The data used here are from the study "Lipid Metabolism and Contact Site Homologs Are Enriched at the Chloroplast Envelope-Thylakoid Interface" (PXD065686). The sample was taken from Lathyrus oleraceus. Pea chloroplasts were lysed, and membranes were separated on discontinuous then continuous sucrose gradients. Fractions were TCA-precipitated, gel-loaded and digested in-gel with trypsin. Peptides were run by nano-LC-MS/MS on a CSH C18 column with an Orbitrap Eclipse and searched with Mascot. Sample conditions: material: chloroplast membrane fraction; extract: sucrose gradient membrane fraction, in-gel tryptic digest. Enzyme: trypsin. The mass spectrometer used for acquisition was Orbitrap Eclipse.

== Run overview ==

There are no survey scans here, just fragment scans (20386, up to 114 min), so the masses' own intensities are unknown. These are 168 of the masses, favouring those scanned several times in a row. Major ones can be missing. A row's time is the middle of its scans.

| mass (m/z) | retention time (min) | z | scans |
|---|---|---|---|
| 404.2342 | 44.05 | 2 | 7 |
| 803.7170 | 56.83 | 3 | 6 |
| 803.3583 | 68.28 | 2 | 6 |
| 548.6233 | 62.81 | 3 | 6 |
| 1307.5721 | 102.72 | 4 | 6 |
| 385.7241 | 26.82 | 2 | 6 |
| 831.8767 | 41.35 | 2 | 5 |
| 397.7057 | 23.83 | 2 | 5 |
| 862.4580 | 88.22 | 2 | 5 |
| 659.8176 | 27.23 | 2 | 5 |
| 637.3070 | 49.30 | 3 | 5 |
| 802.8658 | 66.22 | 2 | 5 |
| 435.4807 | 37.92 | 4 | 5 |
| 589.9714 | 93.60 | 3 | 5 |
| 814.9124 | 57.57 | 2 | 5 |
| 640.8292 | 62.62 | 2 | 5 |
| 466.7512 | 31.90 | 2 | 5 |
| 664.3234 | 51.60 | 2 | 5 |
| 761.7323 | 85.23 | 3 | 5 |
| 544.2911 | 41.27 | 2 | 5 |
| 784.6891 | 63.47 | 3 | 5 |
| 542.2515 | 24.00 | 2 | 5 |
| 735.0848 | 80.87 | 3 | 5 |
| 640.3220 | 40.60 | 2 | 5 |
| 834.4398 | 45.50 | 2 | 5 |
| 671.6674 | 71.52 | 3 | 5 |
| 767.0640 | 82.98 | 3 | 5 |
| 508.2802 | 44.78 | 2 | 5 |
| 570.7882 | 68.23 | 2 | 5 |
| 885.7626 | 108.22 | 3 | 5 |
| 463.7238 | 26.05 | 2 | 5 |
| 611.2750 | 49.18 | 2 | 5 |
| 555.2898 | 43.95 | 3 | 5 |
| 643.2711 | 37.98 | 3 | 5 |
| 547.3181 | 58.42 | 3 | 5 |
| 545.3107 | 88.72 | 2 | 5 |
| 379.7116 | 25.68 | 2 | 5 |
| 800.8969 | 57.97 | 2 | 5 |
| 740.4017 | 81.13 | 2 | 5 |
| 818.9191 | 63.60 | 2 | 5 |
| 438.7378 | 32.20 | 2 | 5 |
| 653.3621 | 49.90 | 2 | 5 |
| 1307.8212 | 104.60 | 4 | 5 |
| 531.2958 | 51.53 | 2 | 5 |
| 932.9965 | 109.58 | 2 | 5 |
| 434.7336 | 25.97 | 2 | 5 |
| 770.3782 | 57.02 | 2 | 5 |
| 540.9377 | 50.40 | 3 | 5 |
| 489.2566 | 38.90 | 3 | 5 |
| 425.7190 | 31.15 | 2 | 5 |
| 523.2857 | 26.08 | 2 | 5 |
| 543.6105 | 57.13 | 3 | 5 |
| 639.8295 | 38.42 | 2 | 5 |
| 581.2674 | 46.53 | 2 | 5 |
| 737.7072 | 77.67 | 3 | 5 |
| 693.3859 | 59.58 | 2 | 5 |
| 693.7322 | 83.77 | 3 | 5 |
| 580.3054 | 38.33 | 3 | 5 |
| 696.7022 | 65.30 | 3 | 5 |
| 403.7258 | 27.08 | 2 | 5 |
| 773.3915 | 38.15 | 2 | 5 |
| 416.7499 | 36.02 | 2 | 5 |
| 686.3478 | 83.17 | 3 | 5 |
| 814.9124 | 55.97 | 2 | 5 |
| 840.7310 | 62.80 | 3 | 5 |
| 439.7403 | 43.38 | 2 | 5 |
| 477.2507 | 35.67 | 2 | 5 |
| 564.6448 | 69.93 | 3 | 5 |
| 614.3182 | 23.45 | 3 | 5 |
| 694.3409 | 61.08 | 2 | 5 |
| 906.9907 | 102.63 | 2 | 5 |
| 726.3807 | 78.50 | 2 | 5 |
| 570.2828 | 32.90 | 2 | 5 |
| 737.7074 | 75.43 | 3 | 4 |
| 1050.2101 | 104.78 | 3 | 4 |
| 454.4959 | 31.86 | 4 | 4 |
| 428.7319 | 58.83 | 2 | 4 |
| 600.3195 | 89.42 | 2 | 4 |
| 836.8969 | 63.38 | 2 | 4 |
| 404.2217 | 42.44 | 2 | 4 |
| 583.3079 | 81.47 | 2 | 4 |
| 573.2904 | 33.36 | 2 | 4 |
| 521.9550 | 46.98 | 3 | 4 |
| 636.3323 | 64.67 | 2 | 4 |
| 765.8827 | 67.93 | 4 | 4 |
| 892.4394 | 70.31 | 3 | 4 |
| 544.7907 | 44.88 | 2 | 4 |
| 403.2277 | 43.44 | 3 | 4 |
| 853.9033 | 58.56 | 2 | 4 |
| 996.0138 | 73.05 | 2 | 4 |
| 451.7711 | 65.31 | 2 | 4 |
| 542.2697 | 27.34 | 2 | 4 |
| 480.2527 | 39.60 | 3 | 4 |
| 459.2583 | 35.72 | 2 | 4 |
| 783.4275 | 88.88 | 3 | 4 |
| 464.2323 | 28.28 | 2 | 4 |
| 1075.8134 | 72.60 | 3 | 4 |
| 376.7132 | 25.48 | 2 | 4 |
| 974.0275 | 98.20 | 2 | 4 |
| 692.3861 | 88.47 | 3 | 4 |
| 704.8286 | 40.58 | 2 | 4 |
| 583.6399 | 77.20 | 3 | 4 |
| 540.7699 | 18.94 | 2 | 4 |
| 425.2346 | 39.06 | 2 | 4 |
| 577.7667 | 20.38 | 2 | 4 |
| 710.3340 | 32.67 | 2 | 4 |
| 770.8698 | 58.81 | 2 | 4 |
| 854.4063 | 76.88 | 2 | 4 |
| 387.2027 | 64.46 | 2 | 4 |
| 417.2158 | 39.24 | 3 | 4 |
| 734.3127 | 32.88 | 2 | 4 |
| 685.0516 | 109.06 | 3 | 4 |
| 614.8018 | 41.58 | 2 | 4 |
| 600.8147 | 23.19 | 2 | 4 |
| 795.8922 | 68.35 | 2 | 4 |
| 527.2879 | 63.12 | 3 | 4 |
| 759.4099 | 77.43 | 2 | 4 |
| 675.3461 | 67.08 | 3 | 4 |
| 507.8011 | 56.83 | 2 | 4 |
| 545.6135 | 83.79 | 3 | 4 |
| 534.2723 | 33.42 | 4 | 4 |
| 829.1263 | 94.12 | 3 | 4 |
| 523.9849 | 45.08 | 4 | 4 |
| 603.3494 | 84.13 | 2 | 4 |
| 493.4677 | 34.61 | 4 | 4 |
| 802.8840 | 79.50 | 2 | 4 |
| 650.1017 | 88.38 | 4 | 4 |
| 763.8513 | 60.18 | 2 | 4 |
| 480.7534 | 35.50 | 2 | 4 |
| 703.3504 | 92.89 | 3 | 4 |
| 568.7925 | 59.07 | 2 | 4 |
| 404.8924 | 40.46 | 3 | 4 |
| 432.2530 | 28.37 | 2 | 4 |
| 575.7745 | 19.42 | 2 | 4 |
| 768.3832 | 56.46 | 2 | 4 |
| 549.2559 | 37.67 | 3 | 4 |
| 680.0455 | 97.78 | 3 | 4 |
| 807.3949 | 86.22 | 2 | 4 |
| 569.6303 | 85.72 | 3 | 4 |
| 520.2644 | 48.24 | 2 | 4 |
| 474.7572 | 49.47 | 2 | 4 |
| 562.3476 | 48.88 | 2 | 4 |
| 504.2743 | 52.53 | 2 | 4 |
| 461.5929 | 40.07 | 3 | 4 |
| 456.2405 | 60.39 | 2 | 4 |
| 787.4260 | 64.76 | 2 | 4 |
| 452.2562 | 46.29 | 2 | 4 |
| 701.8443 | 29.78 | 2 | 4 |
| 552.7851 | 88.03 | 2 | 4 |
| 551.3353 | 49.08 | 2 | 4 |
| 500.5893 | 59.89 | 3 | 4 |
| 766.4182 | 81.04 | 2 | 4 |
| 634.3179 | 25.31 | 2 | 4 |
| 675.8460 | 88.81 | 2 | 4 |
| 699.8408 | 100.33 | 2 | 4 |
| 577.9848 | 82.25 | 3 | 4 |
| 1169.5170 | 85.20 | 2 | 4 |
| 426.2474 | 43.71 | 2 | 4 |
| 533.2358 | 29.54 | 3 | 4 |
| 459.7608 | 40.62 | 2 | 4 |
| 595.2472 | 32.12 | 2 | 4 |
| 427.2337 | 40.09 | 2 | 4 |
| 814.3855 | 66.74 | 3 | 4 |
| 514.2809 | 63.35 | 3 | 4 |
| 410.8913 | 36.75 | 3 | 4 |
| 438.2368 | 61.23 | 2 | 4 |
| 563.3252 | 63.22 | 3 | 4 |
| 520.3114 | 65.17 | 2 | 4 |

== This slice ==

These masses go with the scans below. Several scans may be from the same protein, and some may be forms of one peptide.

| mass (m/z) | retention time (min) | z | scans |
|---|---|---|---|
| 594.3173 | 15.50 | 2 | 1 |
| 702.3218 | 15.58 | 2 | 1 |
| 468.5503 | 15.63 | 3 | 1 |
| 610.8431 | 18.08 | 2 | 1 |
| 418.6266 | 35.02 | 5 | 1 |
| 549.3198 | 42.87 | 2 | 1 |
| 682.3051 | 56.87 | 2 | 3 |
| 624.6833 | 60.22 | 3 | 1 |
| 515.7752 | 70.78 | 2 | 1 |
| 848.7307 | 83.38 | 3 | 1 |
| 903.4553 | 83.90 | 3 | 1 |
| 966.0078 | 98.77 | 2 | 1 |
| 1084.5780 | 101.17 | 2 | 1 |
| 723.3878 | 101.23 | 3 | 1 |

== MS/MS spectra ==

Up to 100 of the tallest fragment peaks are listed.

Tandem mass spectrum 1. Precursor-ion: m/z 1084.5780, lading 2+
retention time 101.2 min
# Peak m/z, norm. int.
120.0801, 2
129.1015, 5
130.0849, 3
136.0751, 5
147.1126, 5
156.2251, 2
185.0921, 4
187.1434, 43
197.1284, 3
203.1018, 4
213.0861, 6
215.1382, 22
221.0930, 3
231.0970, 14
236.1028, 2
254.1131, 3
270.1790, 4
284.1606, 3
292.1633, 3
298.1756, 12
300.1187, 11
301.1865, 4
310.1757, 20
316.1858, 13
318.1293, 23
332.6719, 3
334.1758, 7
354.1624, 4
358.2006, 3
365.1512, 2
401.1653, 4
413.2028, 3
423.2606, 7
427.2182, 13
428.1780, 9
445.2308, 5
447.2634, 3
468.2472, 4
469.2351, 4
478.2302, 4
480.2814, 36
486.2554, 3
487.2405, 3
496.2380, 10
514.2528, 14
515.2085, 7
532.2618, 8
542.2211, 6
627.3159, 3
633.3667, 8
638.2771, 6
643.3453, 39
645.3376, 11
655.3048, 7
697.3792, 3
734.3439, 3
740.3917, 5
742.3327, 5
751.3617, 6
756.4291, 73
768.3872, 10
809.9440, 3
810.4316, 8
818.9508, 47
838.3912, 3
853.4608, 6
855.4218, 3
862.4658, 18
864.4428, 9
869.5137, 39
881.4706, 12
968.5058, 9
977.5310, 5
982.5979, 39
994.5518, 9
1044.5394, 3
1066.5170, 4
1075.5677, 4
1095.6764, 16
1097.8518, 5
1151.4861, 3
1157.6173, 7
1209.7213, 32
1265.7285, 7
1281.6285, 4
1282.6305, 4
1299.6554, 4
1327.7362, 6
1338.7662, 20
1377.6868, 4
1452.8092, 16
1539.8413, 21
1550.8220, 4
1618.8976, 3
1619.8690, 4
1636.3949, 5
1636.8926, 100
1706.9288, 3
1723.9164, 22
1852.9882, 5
Rank 1: TLTESPSNENLLILYGLYK
Posterior probability: 0.99
Protein: ACB domain-containing protein (KIW84_024132, A0A9D4YET4)
Peak labels: y1-H2O at 129.1015 | y1-NH3 at 130.0849 | imm(Y) at 136.0751 | y1 at 147.1126 | int(SP) at 185.0921 | a2 at 187.1434 | b2-H2O at 197.1284 | int(TE-CO) at 203.1018 | int(TE-H2O) at 213.0861 | b2 at 215.1382 | int(YG) at 221.0930 | int(TE) at 231.0970 | y2-H2O at 292.1633 | b3-H2O at 298.1756 | int(TES-H2O) at 300.1187 | y2 at 310.1757 | b3 at 316.1858 | int(TES) at 318.1293 | int(LYG) at 334.1758 | int(ESPS) at 401.1653 | y3 at 423.2606 | b4-H2O at 427.2182 | int(PSNE) at 428.1780 | b4 at 445.2308 | int(ILYG) at 447.2634 | y4 at 480.2814 | b5-H2O at 514.2528 | b5 at 532.2618 | int(PSNEN) at 542.2211 | y5 at 643.3453 | int(PSNENL) at 655.3048 | y6 at 756.4291 | y14-H2O 2+ at 809.9440 | y14-NH3 2+ at 810.4316 | y14 2+ at 818.9508 | y15-H2O 2+ at 853.4608 | y15 2+ at 862.4658 | y7 at 869.5137 | y17-H2O 2+ at 968.5058 | y8 at 982.5979 | parent-H2O 2+ at 1075.5677 | y9 at 1095.6764 | y10 at 1209.7213 | b12-H2O at 1281.6285 | b12-H2O M+1 at 1282.6305 | y11 at 1338.7662 | y12 at 1452.8092 | y13 at 1539.8413 | y14-H2O at 1618.8976 | y14-NH3 at 1619.8690 | y14 at 1636.8926 | y15 at 1723.9164

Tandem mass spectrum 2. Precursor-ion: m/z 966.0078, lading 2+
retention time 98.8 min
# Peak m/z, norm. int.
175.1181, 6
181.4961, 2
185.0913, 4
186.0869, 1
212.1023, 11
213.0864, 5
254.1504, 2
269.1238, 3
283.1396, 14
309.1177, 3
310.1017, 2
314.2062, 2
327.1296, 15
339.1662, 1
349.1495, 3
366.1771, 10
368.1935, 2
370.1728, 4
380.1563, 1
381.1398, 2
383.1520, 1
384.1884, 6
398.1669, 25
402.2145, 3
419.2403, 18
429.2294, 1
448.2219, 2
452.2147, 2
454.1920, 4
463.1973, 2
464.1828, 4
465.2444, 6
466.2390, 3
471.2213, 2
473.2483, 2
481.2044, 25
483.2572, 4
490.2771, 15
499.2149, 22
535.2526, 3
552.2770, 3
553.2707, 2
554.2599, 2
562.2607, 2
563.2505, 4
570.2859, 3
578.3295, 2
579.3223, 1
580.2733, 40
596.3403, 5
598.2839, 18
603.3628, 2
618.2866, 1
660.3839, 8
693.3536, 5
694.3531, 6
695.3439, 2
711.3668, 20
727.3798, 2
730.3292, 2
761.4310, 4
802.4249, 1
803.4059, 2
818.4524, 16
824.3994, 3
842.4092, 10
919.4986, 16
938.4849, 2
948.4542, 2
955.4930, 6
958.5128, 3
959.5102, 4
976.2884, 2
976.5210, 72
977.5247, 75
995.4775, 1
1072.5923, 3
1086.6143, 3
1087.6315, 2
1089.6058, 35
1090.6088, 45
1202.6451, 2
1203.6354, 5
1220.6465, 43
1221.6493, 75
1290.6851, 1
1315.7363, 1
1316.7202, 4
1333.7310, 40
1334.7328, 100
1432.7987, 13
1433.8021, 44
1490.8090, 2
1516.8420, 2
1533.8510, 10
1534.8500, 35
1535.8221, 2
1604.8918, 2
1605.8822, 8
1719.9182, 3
Rank 1: DPNATVIMLGTGTGIAPFR
Posterior probability: 0.99
Protein: Ferredoxin--NADP reductase, leaf isozyme, chloroplastic (PETH, P10933)
Peak labels: y1 at 175.1181 | a2 at 185.0913 | int(NA) at 186.0869 | int(PN) at 212.1023 | b2 at 213.0864 | int(PNA) at 283.1396 | b3-H2O at 309.1177 | b3-NH3 at 310.1017 | int(TVI) at 314.2062 | b3 at 327.1296 | a4 at 370.1728 | b4-H2O at 380.1563 | b4-NH3 at 381.1398 | int(PNAT) at 384.1884 | b4 at 398.1669 | y3-NH3 at 402.2145 | y3 at 419.2403 | a5 at 471.2213 | y4-NH3 at 473.2483 | b5-H2O at 481.2044 | int(PNATV) at 483.2572 | y4 at 490.2771 | b5 at 499.2149 | a6 at 570.2859 | b6-H2O at 580.2733 | int(PNATVI) at 596.3403 | b6 at 598.2839 | y5 at 603.3628 | y6 at 660.3839 | b7-H2O at 693.3536 | b7 at 711.3668 | y7 at 761.4310 | y8 at 818.4524 | b8-H2O at 824.3994 | b8 at 842.4092 | y9 at 919.4986 | b9 at 955.4930 | y10-H2O at 958.5128 | y10 at 976.5210 | y10 M+1 at 977.5247 | y11 at 1089.6058 | y11 M+1 at 1090.6088 | y12-H2O at 1202.6451 | y12 at 1220.6465 | y13 at 1333.7310 | y14 at 1432.7987 | y15 at 1533.8510 | y16 at 1604.8918

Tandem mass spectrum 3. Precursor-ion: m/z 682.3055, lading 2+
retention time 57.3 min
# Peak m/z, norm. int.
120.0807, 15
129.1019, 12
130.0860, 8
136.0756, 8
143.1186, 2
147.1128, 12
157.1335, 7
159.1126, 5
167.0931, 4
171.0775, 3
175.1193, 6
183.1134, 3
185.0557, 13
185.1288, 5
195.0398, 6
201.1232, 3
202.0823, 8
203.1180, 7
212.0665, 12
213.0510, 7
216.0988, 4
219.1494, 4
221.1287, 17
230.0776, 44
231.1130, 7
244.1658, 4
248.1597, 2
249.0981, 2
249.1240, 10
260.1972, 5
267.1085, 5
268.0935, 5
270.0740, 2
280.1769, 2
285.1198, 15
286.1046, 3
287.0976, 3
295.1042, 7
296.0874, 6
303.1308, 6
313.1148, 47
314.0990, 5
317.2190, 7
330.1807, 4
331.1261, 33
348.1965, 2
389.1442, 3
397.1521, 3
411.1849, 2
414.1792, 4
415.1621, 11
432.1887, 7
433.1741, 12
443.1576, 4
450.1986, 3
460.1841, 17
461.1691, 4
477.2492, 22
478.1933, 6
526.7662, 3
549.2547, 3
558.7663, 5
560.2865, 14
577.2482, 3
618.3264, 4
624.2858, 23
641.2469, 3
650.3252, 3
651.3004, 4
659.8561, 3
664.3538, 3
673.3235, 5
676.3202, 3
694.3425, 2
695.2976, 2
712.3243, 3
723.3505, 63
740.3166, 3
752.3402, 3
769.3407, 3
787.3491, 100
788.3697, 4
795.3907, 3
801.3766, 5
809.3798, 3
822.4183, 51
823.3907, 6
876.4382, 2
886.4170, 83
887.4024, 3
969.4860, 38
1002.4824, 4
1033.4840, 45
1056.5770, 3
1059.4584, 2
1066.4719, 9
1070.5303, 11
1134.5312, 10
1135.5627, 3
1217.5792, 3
Rank 1: DNTFVYM[Oxidation]C[Carbamidomethyl]GLK
Posterior probability: 0.99
Protein: Ferredoxin--NADP reductase, leaf isozyme, chloroplastic (PETH, P10933)
Peak labels: imm(F) at 120.0807 | y1-H2O at 129.1019 | y1-NH3 at 130.0860 | imm(Y) at 136.0756 | y1 at 147.1128 | a2 at 202.0823 | b2-H2O at 212.0665 | b2-NH3 at 213.0510 | int(NT) at 216.0988 | int(TF-CO) at 221.1287 | b2 at 230.0776 | int(TF-H2O) at 231.1130 | int(TF) at 249.1240 | y2 at 260.1972 | a3 at 303.1308 | b3-H2O at 313.1148 | b3-NH3 at 314.0990 | y3 at 317.2190 | b3 at 331.1261 | a4 at 450.1986 | b4-H2O at 460.1841 | b4-NH3 at 461.1691 | y4 at 477.2492 | b4 at 478.1933 | y9-H2O 2+ at 558.7663 | y5-CH4SO at 560.2865 | y5 at 624.2858 | y6-CH4SO at 723.3505 | y6 at 787.3491 | y7-CH4SO at 822.4183 | y7 at 886.4170 | y8-CH4SO at 969.4860 | y8 at 1033.4840 | y9-CH4SO at 1070.5303 | y9 at 1134.5312

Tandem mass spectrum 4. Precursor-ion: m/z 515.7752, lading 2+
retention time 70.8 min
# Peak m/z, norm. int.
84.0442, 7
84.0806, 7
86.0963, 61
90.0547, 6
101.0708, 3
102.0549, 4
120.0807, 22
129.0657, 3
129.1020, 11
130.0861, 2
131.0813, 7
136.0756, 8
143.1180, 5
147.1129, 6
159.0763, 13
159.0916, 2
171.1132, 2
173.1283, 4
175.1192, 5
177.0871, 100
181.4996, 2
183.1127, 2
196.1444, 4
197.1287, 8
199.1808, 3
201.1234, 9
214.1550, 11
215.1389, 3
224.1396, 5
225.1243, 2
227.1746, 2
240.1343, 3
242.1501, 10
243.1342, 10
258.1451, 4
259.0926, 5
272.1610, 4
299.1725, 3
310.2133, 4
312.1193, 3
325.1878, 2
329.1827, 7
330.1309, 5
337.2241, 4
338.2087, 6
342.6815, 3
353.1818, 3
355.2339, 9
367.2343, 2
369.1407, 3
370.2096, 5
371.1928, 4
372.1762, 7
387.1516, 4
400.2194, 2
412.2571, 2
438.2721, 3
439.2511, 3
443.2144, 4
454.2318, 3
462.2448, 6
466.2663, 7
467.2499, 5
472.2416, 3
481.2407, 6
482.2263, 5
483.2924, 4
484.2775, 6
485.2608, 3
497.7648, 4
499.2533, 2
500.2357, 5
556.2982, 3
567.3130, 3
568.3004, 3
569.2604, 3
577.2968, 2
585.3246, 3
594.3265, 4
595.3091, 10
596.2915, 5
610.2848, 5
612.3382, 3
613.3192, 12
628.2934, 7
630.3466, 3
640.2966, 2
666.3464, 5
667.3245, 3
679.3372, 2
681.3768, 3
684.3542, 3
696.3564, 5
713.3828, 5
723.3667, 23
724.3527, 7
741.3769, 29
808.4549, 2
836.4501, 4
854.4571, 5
Rank 1: QLLEEAGLSA
Posterior probability: 0.99
Protein: ACB domain-containing protein (KIW84_024132, A0A9D4YET4)
Peak labels: imm(E-H2O) at 84.0442 | imm(L/I) at 86.0963 | y1 at 90.0547 | a1 at 101.0708 | imm(E) at 102.0549 | int(AG) at 129.0657 | int(GL-CO) at 143.1180 | y2-H2O at 159.0763 | int(GL) at 171.1132 | int(LS-CO) at 173.1283 | y2 at 177.0871 | int(LS-H2O) at 183.1127 | int(LL-CO) at 199.1808 | int(LS) at 201.1234 | a2 at 214.1550 | int(LE-CO) at 215.1389 | b2-H2O at 224.1396 | b2-NH3 at 225.1243 | int(LL) at 227.1746 | int(GLS-H2O) at 240.1343 | b2 at 242.1501 | int(LE) at 243.1342 | int(GLS) at 258.1451 | int(EE) at 259.0926 | y3-H2O at 272.1610 | int(EEA-H2O) at 312.1193 | y4-H2O at 329.1827 | int(EEA) at 330.1309 | b3-H2O at 337.2241 | b3-NH3 at 338.2087 | b3 at 355.2339 | int(EAGL) at 371.1928 | int(LEE) at 372.1762 | int(EEAG) at 387.1516 | y5-H2O at 400.2194 | int(LEEA) at 443.2144 | b4-H2O at 466.2663 | b4-NH3 at 467.2499 | b4 at 484.2775 | int(LLEE) at 485.2608 | a5 at 585.3246 | b5-H2O at 595.3091 | b5-NH3 at 596.2915 | b5 at 613.3192 | b6-H2O at 666.3464 | b6-NH3 at 667.3245 | b6 at 684.3542 | a7 at 713.3828 | b7-H2O at 723.3667 | b7-NH3 at 724.3527 | b7 at 741.3769 | b8-H2O at 836.4501 | b8 at 854.4571

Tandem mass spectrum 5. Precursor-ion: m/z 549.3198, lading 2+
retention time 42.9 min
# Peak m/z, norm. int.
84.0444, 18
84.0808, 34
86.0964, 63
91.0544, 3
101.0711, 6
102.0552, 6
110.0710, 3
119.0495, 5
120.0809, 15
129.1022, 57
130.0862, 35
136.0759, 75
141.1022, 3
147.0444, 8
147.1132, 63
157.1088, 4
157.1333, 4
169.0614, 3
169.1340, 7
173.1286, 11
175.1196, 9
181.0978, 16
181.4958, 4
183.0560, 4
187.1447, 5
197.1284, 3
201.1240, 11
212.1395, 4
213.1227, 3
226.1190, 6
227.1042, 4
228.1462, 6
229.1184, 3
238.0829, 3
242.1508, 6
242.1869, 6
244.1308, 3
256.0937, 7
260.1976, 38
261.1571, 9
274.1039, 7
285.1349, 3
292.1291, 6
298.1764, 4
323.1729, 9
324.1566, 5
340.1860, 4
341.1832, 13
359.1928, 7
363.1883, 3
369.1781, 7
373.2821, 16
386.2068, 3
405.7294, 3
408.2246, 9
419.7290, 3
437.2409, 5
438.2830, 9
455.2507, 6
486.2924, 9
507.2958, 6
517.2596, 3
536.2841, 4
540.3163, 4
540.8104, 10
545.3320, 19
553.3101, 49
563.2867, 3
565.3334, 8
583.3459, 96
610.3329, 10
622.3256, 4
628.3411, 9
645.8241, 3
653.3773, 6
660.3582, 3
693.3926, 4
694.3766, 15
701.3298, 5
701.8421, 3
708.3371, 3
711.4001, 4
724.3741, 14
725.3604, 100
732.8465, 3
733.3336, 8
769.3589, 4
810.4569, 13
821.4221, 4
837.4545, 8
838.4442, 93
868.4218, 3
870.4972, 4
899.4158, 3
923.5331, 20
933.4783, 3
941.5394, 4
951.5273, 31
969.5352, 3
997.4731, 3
Rank 1: not identified
Several fragments fit a peptide of similar m/z: RAPIDGNLLK/2 at m/z 548.83, with y1 at 147.1132 | b2 at 228.1462 | y2 at 260.1976 | y3 at 373.2821 | b4 at 438.2830 | b5 at 553.3101 | b6 at 610.3329 | b7 at 724.3741 | b8 at 837.4545

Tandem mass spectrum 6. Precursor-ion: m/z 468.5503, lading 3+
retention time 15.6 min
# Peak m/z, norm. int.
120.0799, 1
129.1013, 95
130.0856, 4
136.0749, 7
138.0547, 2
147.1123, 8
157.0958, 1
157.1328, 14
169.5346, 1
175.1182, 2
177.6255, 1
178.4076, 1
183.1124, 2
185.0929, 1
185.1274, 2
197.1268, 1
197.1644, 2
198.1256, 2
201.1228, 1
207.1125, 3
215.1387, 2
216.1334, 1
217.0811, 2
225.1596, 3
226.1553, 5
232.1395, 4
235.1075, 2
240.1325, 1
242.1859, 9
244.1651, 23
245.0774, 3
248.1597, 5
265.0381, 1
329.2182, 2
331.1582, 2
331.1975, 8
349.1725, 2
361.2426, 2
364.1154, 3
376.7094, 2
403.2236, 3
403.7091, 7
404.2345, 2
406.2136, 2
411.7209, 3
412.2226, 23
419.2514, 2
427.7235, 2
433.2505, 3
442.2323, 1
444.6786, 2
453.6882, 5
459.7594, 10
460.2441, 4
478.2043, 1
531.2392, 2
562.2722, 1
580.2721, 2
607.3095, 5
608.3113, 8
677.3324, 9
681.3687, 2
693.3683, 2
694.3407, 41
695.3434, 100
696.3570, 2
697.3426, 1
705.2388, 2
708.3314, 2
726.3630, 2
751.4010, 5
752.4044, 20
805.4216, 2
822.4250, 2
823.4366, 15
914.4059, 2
Rank 1: SKDEAM[Oxidation]SDYITK
Posterior probability: 0.90
Protein: ACB domain-containing protein (KIW84_024132, A0A9D4YET4)
Peak labels: y1-H2O at 129.1013 | y1-NH3 at 130.0856 | imm(Y) at 136.0749 | y1 at 147.1123 | b2-H2O at 198.1256 | b2 at 216.1334 | y2 at 248.1597 | b3 at 331.1582 | y3 at 361.2426 | b5 at 531.2392 | y6 at 726.3630
Likely also present: LKSFESPK/2 at m/z 468.26, with b2 at 242.1859 | y2 at 244.1651 | b3 at 329.2182 | y3 at 331.1975 | y5 at 607.3095 | y6 at 694.3407

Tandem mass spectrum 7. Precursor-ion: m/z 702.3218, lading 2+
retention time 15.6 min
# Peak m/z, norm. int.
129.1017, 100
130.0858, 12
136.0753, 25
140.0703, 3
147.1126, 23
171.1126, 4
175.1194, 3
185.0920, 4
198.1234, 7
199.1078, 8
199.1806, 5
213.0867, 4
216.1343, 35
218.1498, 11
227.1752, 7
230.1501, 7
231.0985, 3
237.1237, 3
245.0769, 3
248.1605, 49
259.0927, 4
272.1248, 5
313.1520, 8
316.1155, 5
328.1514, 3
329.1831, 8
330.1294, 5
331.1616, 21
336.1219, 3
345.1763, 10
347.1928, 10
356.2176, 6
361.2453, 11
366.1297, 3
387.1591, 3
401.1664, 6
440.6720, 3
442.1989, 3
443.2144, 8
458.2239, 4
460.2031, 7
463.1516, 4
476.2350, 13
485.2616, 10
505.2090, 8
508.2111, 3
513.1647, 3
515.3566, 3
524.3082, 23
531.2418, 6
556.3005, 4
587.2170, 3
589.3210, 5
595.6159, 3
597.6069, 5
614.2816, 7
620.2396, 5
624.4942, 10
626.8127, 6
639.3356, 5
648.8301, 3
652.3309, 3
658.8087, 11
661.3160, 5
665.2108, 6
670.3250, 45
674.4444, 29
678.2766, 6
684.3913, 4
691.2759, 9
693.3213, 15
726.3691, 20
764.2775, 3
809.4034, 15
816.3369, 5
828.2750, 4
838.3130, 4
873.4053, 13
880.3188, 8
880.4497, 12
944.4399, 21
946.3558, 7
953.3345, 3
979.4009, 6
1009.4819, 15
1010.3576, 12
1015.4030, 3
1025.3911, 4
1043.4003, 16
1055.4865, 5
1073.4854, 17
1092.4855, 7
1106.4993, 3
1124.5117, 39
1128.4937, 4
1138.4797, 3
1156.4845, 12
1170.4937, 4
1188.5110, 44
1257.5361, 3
The same neutral mass as scan 6, at another charge and at about the same time. The peaks in common include that scan's b2, b3, b5, y1, y2, y3 and y6.
Rank 1: SKDEAM[Oxidation]SDYITK
Posterior probability: 0.99
Protein: ACB domain-containing protein (KIW84_024132, A0A9D4YET4)
Peak labels: y1-H2O at 129.1017 | y1-NH3 at 130.0858 | imm(Y) at 136.0753 | y1 at 147.1126 | b2-H2O at 198.1234 | b2-NH3 at 199.1078 | b2 at 216.1343 | y2-H2O at 230.1501 | int(DE) at 245.0769 | y2 at 248.1605 | b3-H2O at 313.1520 | int(DEA) at 316.1155 | b3 at 331.1616 | y3 at 361.2453 | int(SDY) at 366.1297 | b8 2+ at 440.6720 | b4-H2O at 442.1989 | b4 at 460.2031 | int(DEAM[Oxidation]) at 463.1516 | int(M[Oxidation]SDY) at 513.1647 | y4 at 524.3082 | b5 at 531.2418 | b6-CH4SO at 614.2816 | y5 at 639.3356 | y11 2+ at 658.8087 | parent-CH4SO 2+ at 670.3250 | b6 at 678.2766 | parent-H2O 2+ at 693.3213 | y6 at 726.3691 | y7-CH4SO at 809.4034 | b8-CH4SO at 816.3369 | y7 at 873.4053 | y8 at 944.4399 | b9-CH4SO at 979.4009 | y9-CH4SO at 1009.4819 | a9 at 1015.4030 | b9-H2O at 1025.3911 | b9 at 1043.4003 | y9 at 1073.4854 | b10-CH4SO at 1092.4855 | y10-CH4SO at 1124.5117 | a10 at 1128.4937 | b10-H2O at 1138.4797 | b10 at 1156.4845 | y10-H2O at 1170.4937 | y10 at 1188.5110 | b11 at 1257.5361

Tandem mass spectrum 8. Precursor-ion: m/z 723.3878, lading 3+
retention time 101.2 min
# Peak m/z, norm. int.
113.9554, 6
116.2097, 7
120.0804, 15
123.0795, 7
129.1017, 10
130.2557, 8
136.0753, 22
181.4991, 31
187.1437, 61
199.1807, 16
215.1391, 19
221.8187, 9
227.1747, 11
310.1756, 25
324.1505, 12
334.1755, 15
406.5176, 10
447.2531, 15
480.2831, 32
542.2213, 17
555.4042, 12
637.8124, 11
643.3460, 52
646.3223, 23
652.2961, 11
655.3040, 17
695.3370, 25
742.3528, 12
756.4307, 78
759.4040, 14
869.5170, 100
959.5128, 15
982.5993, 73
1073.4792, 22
The same neutral mass as scan 1, at another charge and at about the same time. The peaks in common include that scan's b2, y2, y4, y5, y6, y7 and y8.
Rank 1: TLTESPSNENLLILYGLYK
Posterior probability: 0.90
Protein: ACB domain-containing protein (KIW84_024132, A0A9D4YET4)
Peak labels: y1-H2O at 129.1017 | imm(Y) at 136.0753 | a2 at 187.1437 | int(LL-CO) at 199.1807 | b2 at 215.1391 | int(LL) at 227.1747 | y2 at 310.1756 | int(LYG) at 334.1755 | y4 at 480.2831 | int(PSNEN) at 542.2213 | y5 at 643.3460 | int(PSNENL) at 655.3040 | y6 at 756.4307 | y7 at 869.5170 | y8 at 982.5993 | b10 at 1073.4792

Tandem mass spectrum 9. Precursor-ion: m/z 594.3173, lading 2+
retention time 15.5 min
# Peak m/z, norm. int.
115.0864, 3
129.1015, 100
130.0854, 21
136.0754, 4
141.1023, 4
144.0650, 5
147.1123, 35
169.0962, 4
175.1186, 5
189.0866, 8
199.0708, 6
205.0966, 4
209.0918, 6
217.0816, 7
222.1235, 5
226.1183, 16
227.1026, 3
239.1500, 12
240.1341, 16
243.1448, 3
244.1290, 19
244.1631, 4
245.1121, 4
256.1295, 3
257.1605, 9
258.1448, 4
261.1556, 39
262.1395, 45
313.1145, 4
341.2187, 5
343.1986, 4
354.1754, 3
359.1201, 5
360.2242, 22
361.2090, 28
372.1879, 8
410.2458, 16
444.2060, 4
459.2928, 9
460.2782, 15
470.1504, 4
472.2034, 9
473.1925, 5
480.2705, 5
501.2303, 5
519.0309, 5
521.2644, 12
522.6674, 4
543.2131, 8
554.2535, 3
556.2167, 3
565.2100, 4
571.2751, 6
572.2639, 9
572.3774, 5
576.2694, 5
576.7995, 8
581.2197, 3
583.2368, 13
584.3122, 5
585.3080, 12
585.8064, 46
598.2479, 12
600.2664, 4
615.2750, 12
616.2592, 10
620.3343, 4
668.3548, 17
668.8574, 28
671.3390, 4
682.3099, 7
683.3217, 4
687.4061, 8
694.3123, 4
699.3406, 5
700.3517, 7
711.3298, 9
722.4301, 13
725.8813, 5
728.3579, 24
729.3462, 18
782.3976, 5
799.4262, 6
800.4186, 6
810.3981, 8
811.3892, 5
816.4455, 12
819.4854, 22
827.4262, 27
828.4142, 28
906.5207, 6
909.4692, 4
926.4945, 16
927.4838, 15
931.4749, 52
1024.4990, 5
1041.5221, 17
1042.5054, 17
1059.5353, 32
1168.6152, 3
Rank 1: KQDEN[Deamidated]IVVNK
Posterior probability: 0.90
Alternatives: KQDENIVVN[Deamidated]K (confidence 0.10)
These differ only in where the modification sits.
Protein: Ferredoxin--NADP reductase, leaf isozyme, chloroplastic (PETH, P10933)
Peak labels for the first candidate: y1-H2O at 129.1015 | y1-NH3 at 130.0854 | y1 at 147.1123 | b2-H2O at 239.1500 | b2-NH3 at 240.1341 | y2-H2O at 243.1448 | y2-NH3 at 244.1290 | b2 at 257.1605 | y2 at 261.1556 | y3-NH3 at 343.1986 | b3-H2O at 354.1754 | y3 at 360.2242 | b3 at 372.1879 | y4 at 459.2928 | b4 at 501.2303 | b9 2+ at 521.2644 | y5 at 572.3774 | parent-H2O 2+ at 585.3080 | parent-NH3 2+ at 585.8064 | b5-H2O at 598.2479 | b5 at 616.2592 | y6 at 687.4061 | b6-H2O at 711.3298 | b6 at 729.3462 | y7-NH3 at 799.4262 | a7 at 800.4186 | b7-H2O at 810.3981 | b7-NH3 at 811.3892 | y7 at 816.4455 | b7 at 828.4142 | b8-H2O at 909.4692 | b8 at 927.4838 | y8 at 931.4749 | b9-NH3 at 1024.4990 | b9 at 1041.5221 | y9-NH3 at 1042.5054 | y9 at 1059.5353

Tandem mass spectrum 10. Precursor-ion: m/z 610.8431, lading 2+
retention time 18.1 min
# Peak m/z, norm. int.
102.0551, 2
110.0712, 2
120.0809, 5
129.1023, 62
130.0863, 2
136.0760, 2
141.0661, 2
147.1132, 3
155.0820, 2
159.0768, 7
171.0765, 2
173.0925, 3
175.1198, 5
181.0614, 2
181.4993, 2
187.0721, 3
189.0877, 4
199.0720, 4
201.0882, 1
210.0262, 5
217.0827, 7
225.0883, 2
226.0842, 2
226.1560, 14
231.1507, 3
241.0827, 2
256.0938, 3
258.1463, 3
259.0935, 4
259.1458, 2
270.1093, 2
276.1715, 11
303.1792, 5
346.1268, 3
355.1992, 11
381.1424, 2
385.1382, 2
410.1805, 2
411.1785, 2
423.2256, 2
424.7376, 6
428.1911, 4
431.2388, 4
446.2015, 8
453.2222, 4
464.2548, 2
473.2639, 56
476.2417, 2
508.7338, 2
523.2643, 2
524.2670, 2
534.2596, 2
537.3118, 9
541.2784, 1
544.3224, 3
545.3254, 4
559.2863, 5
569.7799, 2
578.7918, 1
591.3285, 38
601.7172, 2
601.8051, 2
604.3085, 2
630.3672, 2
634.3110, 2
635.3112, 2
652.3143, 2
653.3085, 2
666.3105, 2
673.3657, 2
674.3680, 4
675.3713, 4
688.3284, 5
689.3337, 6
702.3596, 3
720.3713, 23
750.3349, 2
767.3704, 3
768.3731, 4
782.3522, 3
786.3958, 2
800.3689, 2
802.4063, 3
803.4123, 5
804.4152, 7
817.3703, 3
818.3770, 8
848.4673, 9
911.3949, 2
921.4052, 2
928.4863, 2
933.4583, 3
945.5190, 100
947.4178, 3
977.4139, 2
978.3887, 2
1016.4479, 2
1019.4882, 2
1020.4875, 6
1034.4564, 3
Rank 1: FKPKEPYVGR
Posterior probability: 0.99
Protein: Ferredoxin--NADP reductase, leaf isozyme, chloroplastic (PETH, P10933)
Peak labels: imm(E) at 102.0551 | imm(F) at 120.0809 | imm(Y) at 136.0760 | y1 at 175.1198 | int(KP) at 226.1560 | int(KE) at 258.1463 | b2-NH3 at 259.1458 | b2 at 276.1715 | int(PKE) at 355.1992 | y7 2+ at 424.7376 | y8-H2O 2+ at 464.2548 | y8 2+ at 473.2639 | y9 2+ at 537.3118 | y5 at 591.3285 | b5 at 630.3672 | y6-H2O at 702.3596 | y6 at 720.3713 | y7 at 848.4673 | y8-NH3 at 928.4863 | y8 at 945.5190
Likely also present: EASEEEIQGAR/2 at m/z 609.78, with b2 at 201.0882 | y3 at 303.1792 | y4 at 431.2388 | y5 at 544.3224 | y6 at 673.3657 | y7 at 802.4063

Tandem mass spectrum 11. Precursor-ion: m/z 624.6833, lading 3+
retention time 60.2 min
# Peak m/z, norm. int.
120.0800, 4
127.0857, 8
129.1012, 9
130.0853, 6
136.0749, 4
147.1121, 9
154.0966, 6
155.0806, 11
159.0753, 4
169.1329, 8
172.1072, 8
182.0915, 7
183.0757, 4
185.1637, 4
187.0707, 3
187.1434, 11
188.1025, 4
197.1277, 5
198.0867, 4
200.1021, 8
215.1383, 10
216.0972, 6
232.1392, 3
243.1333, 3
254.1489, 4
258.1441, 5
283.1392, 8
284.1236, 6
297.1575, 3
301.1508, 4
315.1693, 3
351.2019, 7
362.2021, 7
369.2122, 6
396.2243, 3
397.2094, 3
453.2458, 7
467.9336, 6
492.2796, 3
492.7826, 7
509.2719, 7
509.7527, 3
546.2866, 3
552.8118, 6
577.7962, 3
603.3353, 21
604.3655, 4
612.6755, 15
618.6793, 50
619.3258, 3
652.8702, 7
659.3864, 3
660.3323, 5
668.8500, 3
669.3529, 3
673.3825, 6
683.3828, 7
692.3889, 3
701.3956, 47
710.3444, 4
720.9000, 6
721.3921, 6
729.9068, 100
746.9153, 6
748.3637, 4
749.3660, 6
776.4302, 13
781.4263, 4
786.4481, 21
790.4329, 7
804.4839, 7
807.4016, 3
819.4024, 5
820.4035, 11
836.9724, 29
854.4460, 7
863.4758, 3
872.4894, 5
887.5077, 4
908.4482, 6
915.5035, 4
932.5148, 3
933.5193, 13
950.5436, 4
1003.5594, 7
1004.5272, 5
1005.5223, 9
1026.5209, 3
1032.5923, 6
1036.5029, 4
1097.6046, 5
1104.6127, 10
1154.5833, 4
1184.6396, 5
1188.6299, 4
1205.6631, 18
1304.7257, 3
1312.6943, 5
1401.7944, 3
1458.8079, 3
Rank 1: QATLGPVTTARPGIFSQK
Posterior probability: 0.99
Protein: ACB domain-containing protein (KIW84_024132, A0A9D4YET4)
Peak labels: imm(F) at 120.0800 | int(GP-CO) at 127.0857 | y1-H2O at 129.1012 | y1-NH3 at 130.0853 | y1 at 147.1121 | int(GP) at 155.0806 | int(PV-CO) at 169.1329 | a2 at 172.1072 | b2-H2O at 182.0915 | b2-NH3 at 183.0757 | int(TL-CO) at 187.1434 | int(PV) at 197.1277 | b2 at 200.1021 | int(TL) at 215.1383 | int(GPV) at 254.1489 | y2-NH3 at 258.1441 | b3-H2O at 283.1392 | b3-NH3 at 284.1236 | b3 at 301.1508 | y3 at 362.2021 | int(TLGP) at 369.2122 | b4-H2O at 396.2243 | b4-NH3 at 397.2094 | b5-H2O at 453.2458 | y4 at 509.2719 | y10 2+ at 552.8118 | y11 2+ at 603.3353 | parent-H2O 3+ at 618.6793 | y12 2+ at 652.8702 | b14-H2O 2+ at 673.3825 | y13-H2O 2+ at 692.3889 | y13 2+ at 701.3956 | y14-H2O 2+ at 720.9000 | y14-NH3 2+ at 721.3921 | y14 2+ at 729.9068 | b15-H2O 2+ at 746.9153 | y7 at 776.4302 | y15 2+ at 786.4481 | b16-H2O 2+ at 790.4329 | y16 2+ at 836.9724 | y17 2+ at 872.4894 | y8-NH3 at 915.5035 | y9 at 1003.5594 | y10 at 1104.6127 | y11-NH3 at 1188.6299 | y11 at 1205.6631 | y12 at 1304.7257 | y13 at 1401.7944 | y14 at 1458.8079
Likely also present: NTVESITGVISK/2 at m/z 624.35, with b2 at 216.0972 | y6 at 604.3655 | y8 at 804.4839 | y9 at 933.5193 | y10 at 1032.5923

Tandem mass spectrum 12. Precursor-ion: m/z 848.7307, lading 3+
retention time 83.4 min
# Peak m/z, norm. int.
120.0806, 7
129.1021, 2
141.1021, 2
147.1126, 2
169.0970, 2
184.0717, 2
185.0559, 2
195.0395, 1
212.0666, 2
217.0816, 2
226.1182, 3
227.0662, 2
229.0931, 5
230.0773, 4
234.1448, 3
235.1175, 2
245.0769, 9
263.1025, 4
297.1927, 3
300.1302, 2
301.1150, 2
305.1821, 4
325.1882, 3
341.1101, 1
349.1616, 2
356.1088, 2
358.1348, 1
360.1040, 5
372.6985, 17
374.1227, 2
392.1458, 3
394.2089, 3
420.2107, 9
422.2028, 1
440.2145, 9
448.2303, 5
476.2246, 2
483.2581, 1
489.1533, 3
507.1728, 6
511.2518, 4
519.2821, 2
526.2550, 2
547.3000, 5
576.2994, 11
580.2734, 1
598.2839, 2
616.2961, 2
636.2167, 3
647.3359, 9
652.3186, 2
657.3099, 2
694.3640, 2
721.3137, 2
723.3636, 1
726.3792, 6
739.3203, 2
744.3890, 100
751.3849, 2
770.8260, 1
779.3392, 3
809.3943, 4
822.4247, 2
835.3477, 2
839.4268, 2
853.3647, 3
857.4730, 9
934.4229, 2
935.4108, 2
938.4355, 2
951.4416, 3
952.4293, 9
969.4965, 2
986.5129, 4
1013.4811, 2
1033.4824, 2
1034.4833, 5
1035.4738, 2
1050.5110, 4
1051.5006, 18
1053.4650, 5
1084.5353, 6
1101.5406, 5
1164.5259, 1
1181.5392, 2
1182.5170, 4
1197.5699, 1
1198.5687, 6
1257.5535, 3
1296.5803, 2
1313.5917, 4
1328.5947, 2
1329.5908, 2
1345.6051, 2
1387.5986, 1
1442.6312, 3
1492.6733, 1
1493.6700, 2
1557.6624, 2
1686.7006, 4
Rank 1: no reliable match
Several fragments fit a peptide of similar m/z: NNAGFPHNVVFDEDEIPAGVDASK/3 at m/z 848.07, with y1 at 147.1126 | b2 at 229.0931 | y2 at 234.1448 | b3 at 300.1302 | y3 at 305.1821 | y4 at 420.2107 | y6 at 576.2994 | y7 at 647.3359 | y8 at 744.3890 | y9 at 857.4730 | b9 at 951.4416 | y10 at 986.5129 | b10 at 1050.5110 | y11 at 1101.5406 | y13 at 1345.6051 | y14 at 1492.6733

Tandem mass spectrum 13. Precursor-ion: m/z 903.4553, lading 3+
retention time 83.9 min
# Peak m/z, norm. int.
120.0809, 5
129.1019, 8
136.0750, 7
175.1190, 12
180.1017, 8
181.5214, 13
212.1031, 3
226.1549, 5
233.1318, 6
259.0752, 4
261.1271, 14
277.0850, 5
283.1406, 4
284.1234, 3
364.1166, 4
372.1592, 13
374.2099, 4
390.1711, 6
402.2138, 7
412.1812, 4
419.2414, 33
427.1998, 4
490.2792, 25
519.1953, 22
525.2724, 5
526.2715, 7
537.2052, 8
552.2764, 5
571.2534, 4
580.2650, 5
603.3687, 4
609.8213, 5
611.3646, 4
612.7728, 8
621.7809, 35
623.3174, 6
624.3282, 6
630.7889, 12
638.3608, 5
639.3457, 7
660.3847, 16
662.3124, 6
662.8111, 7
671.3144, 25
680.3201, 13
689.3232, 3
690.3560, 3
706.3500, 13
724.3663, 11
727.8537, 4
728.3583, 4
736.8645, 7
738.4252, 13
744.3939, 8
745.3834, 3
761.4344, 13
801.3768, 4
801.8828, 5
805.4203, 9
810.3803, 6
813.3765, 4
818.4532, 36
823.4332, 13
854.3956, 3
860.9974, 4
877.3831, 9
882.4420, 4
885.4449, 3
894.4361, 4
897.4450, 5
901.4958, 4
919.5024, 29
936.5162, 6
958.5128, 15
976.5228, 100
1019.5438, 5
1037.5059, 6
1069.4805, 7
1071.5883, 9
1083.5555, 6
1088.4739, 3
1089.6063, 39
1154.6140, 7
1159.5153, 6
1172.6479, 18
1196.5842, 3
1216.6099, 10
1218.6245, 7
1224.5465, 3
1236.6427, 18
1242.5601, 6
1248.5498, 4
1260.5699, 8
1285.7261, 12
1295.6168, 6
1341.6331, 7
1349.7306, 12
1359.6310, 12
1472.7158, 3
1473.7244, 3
Compared with scan 2, this peptide measures about 777.34 Da heavier. The peaks in common include that scan's y4, y5, y6, y7, y8, y9, y10 and y11.
Rank 1: EMLM[Dioxidation]PKDPNATVIM[Oxidation]LGTGTGIAPFR
Posterior probability: 0.85
Alternatives: anything else (confidence 0.15)
Protein: Ferredoxin--NADP reductase, leaf isozyme, chloroplastic (PETH, P10933)
Peak labels: imm(F) at 120.0809 | y1 at 175.1190 | int(PN) at 212.1031 | int(PK) at 226.1549 | int(IM[Oxidation]-CO) at 233.1318 | int(IM[Oxidation]) at 261.1271 | int(PNA) at 283.1406 | int(IM[Oxidation]L) at 374.2099 | y3-NH3 at 402.2138 | y3 at 419.2414 | y4 at 490.2792 | b4-H2O at 519.1953 | b4 at 537.2052 | int(PKDPN) at 552.2764 | b10-H2O 2+ at 571.2534 | b10 2+ at 580.2650 | y5 at 603.3687 | y12-H2O 2+ at 609.8213 | b11-H2O 2+ at 621.7809 | int(PKDPNA) at 623.3174 | b11 2+ at 630.7889 | y6 at 660.3847 | b12-H2O 2+ at 671.3144 | b12 2+ at 680.3201 | b13-H2O 2+ at 727.8537 | b13-H2O 2+ M+1 at 728.3583 | b13 2+ at 736.8645 | y7 at 761.4344 | b14-H2O 2+ at 801.3768 | b14-H2O 2+ M+1 at 801.8828 | b14 2+ at 810.3803 | y8 at 818.4532 | b7 at 877.3831 | parent-H2O 3+ at 897.4450 | y9-H2O at 901.4958 | y9 at 919.5024 | y10-H2O at 958.5128 | y10 at 976.5228 | y11-H2O at 1071.5883 | b9 at 1088.4739 | y11 at 1089.6063 | b10 at 1159.5153 | y12-CH4SO at 1172.6479 | y12-H2O at 1218.6245 | y12 at 1236.6427 | b11-H2O at 1242.5601 | b11 at 1260.5699 | y13-CH4SO at 1285.7261 | b12-H2O at 1341.6331 | y13 at 1349.7306 | b12 at 1359.6310 | b13 at 1472.7158 | b13 M+1 at 1473.7244

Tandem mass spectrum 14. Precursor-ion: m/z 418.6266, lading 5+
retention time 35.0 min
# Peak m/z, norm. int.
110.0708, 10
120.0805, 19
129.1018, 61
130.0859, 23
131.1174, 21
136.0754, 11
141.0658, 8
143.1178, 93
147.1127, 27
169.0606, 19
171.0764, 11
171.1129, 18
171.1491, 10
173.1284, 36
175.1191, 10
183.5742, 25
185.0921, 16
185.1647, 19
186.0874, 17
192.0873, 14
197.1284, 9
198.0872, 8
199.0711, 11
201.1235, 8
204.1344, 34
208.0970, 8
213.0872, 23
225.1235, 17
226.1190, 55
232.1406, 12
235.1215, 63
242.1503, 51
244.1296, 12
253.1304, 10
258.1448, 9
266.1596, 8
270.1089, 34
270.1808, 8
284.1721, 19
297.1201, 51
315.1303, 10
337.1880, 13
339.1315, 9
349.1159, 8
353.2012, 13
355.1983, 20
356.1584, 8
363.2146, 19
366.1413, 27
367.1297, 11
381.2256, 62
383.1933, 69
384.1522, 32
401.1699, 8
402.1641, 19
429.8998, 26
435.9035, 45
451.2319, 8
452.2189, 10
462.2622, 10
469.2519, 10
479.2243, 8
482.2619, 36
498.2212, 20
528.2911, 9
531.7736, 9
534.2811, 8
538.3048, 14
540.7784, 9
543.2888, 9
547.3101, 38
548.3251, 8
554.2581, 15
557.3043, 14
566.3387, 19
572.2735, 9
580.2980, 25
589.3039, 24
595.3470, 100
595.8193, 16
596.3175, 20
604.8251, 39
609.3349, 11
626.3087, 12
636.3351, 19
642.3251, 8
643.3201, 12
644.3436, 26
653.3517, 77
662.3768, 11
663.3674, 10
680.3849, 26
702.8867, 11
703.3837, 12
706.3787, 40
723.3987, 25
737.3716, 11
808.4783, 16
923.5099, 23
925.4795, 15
Rank 1: EGQSIGIVPDGIDKNGKPHK
Posterior probability: 0.99
Protein: Ferredoxin--NADP reductase, leaf isozyme, chloroplastic (PETH, P10933)
Peak labels: imm(H) at 110.0708 | y1-H2O at 129.1018 | y1-NH3 at 130.0859 | y1 at 147.1127 | b2-H2O at 169.0606 | int(SIG) at 258.1448 | y2-H2O at 266.1596 | int(PDG) at 270.1089 | int(GIV) at 270.1808 | y2 at 284.1721 | b3-H2O at 297.1201 | b3 at 315.1303 | y3-H2O at 363.2146 | y3 at 381.2256 | int(PDGI) at 383.1933 | b4-H2O at 384.1522 | int(DGID) at 401.1699 | b4 at 402.1641 | y12 3+ at 435.9035 | y8 2+ at 462.2622 | b5-NH3 at 498.2212 | y10-H2O 2+ at 538.3048 | y10 2+ at 547.3101 | b6-H2O at 554.2581 | y5 at 566.3387 | b6 at 572.2735 | y11-H2O 2+ at 595.8193 | y11-NH3 2+ at 596.3175 | y11 2+ at 604.8251 | y12-H2O 2+ at 644.3436 | y12 2+ at 653.3517 | y6-NH3 at 663.3674 | y6 at 680.3849 | y13 2+ at 702.8867 | y13 2+ M+1 at 703.3837 | y7 at 808.4783 | y8 at 923.5099

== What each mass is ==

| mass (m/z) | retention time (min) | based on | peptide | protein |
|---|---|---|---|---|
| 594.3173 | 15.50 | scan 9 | KQDEN[Deamidated]IVVNK (site uncertain) | PETH |
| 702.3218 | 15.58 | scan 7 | SKDEAM[Oxidation]SDYITK | ACB domain-containing protein (A0A9D4YET4) |
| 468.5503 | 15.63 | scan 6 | SKDEAM[Oxidation]SDYITK | ACB domain-containing protein (A0A9D4YET4) |
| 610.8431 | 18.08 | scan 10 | FKPKEPYVGR | PETH |
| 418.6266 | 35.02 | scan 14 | EGQSIGIVPDGIDKNGKPHK | PETH |
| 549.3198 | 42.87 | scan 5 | unassigned | - |
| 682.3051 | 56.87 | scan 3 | DNTFVYM[Oxidation]C[Carbamidomethyl]GLK | PETH |
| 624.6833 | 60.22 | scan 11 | QATLGPVTTARPGIFSQK | ACB domain-containing protein (A0A9D4YET4) |
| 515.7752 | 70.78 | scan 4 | QLLEEAGLSA | ACB domain-containing protein (A0A9D4YET4) |
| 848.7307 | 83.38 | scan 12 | unassigned | - |
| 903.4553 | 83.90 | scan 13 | EMLM[Dioxidation]PKDPNATVIM[Oxidation]LGTGTGIAPFR | PETH |
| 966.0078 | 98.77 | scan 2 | DPNATVIMLGTGTGIAPFR | PETH |
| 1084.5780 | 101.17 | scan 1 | TLTESPSNENLLILYGLYK | ACB domain-containing protein (A0A9D4YET4) |
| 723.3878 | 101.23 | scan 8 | TLTESPSNENLLILYGLYK | ACB domain-containing protein (A0A9D4YET4) |

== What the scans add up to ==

- Scans 1, 4, 6, 7, 8 and 11: 4 peptides of ACB domain-containing protein (KIW84_024132, A0A9D4YET4). These scans cover residues 52-88, 103-114 and 117-126 of its 126 residues.
- Scans 2, 3, 9, 10, 13 and 14: 6 peptides of Ferredoxin--NADP reductase, leaf isozyme, chloroplastic (PETH, P10933). These scans cover residues 68-87, 118-137, 200-224 and 311-321 of its 360 residues.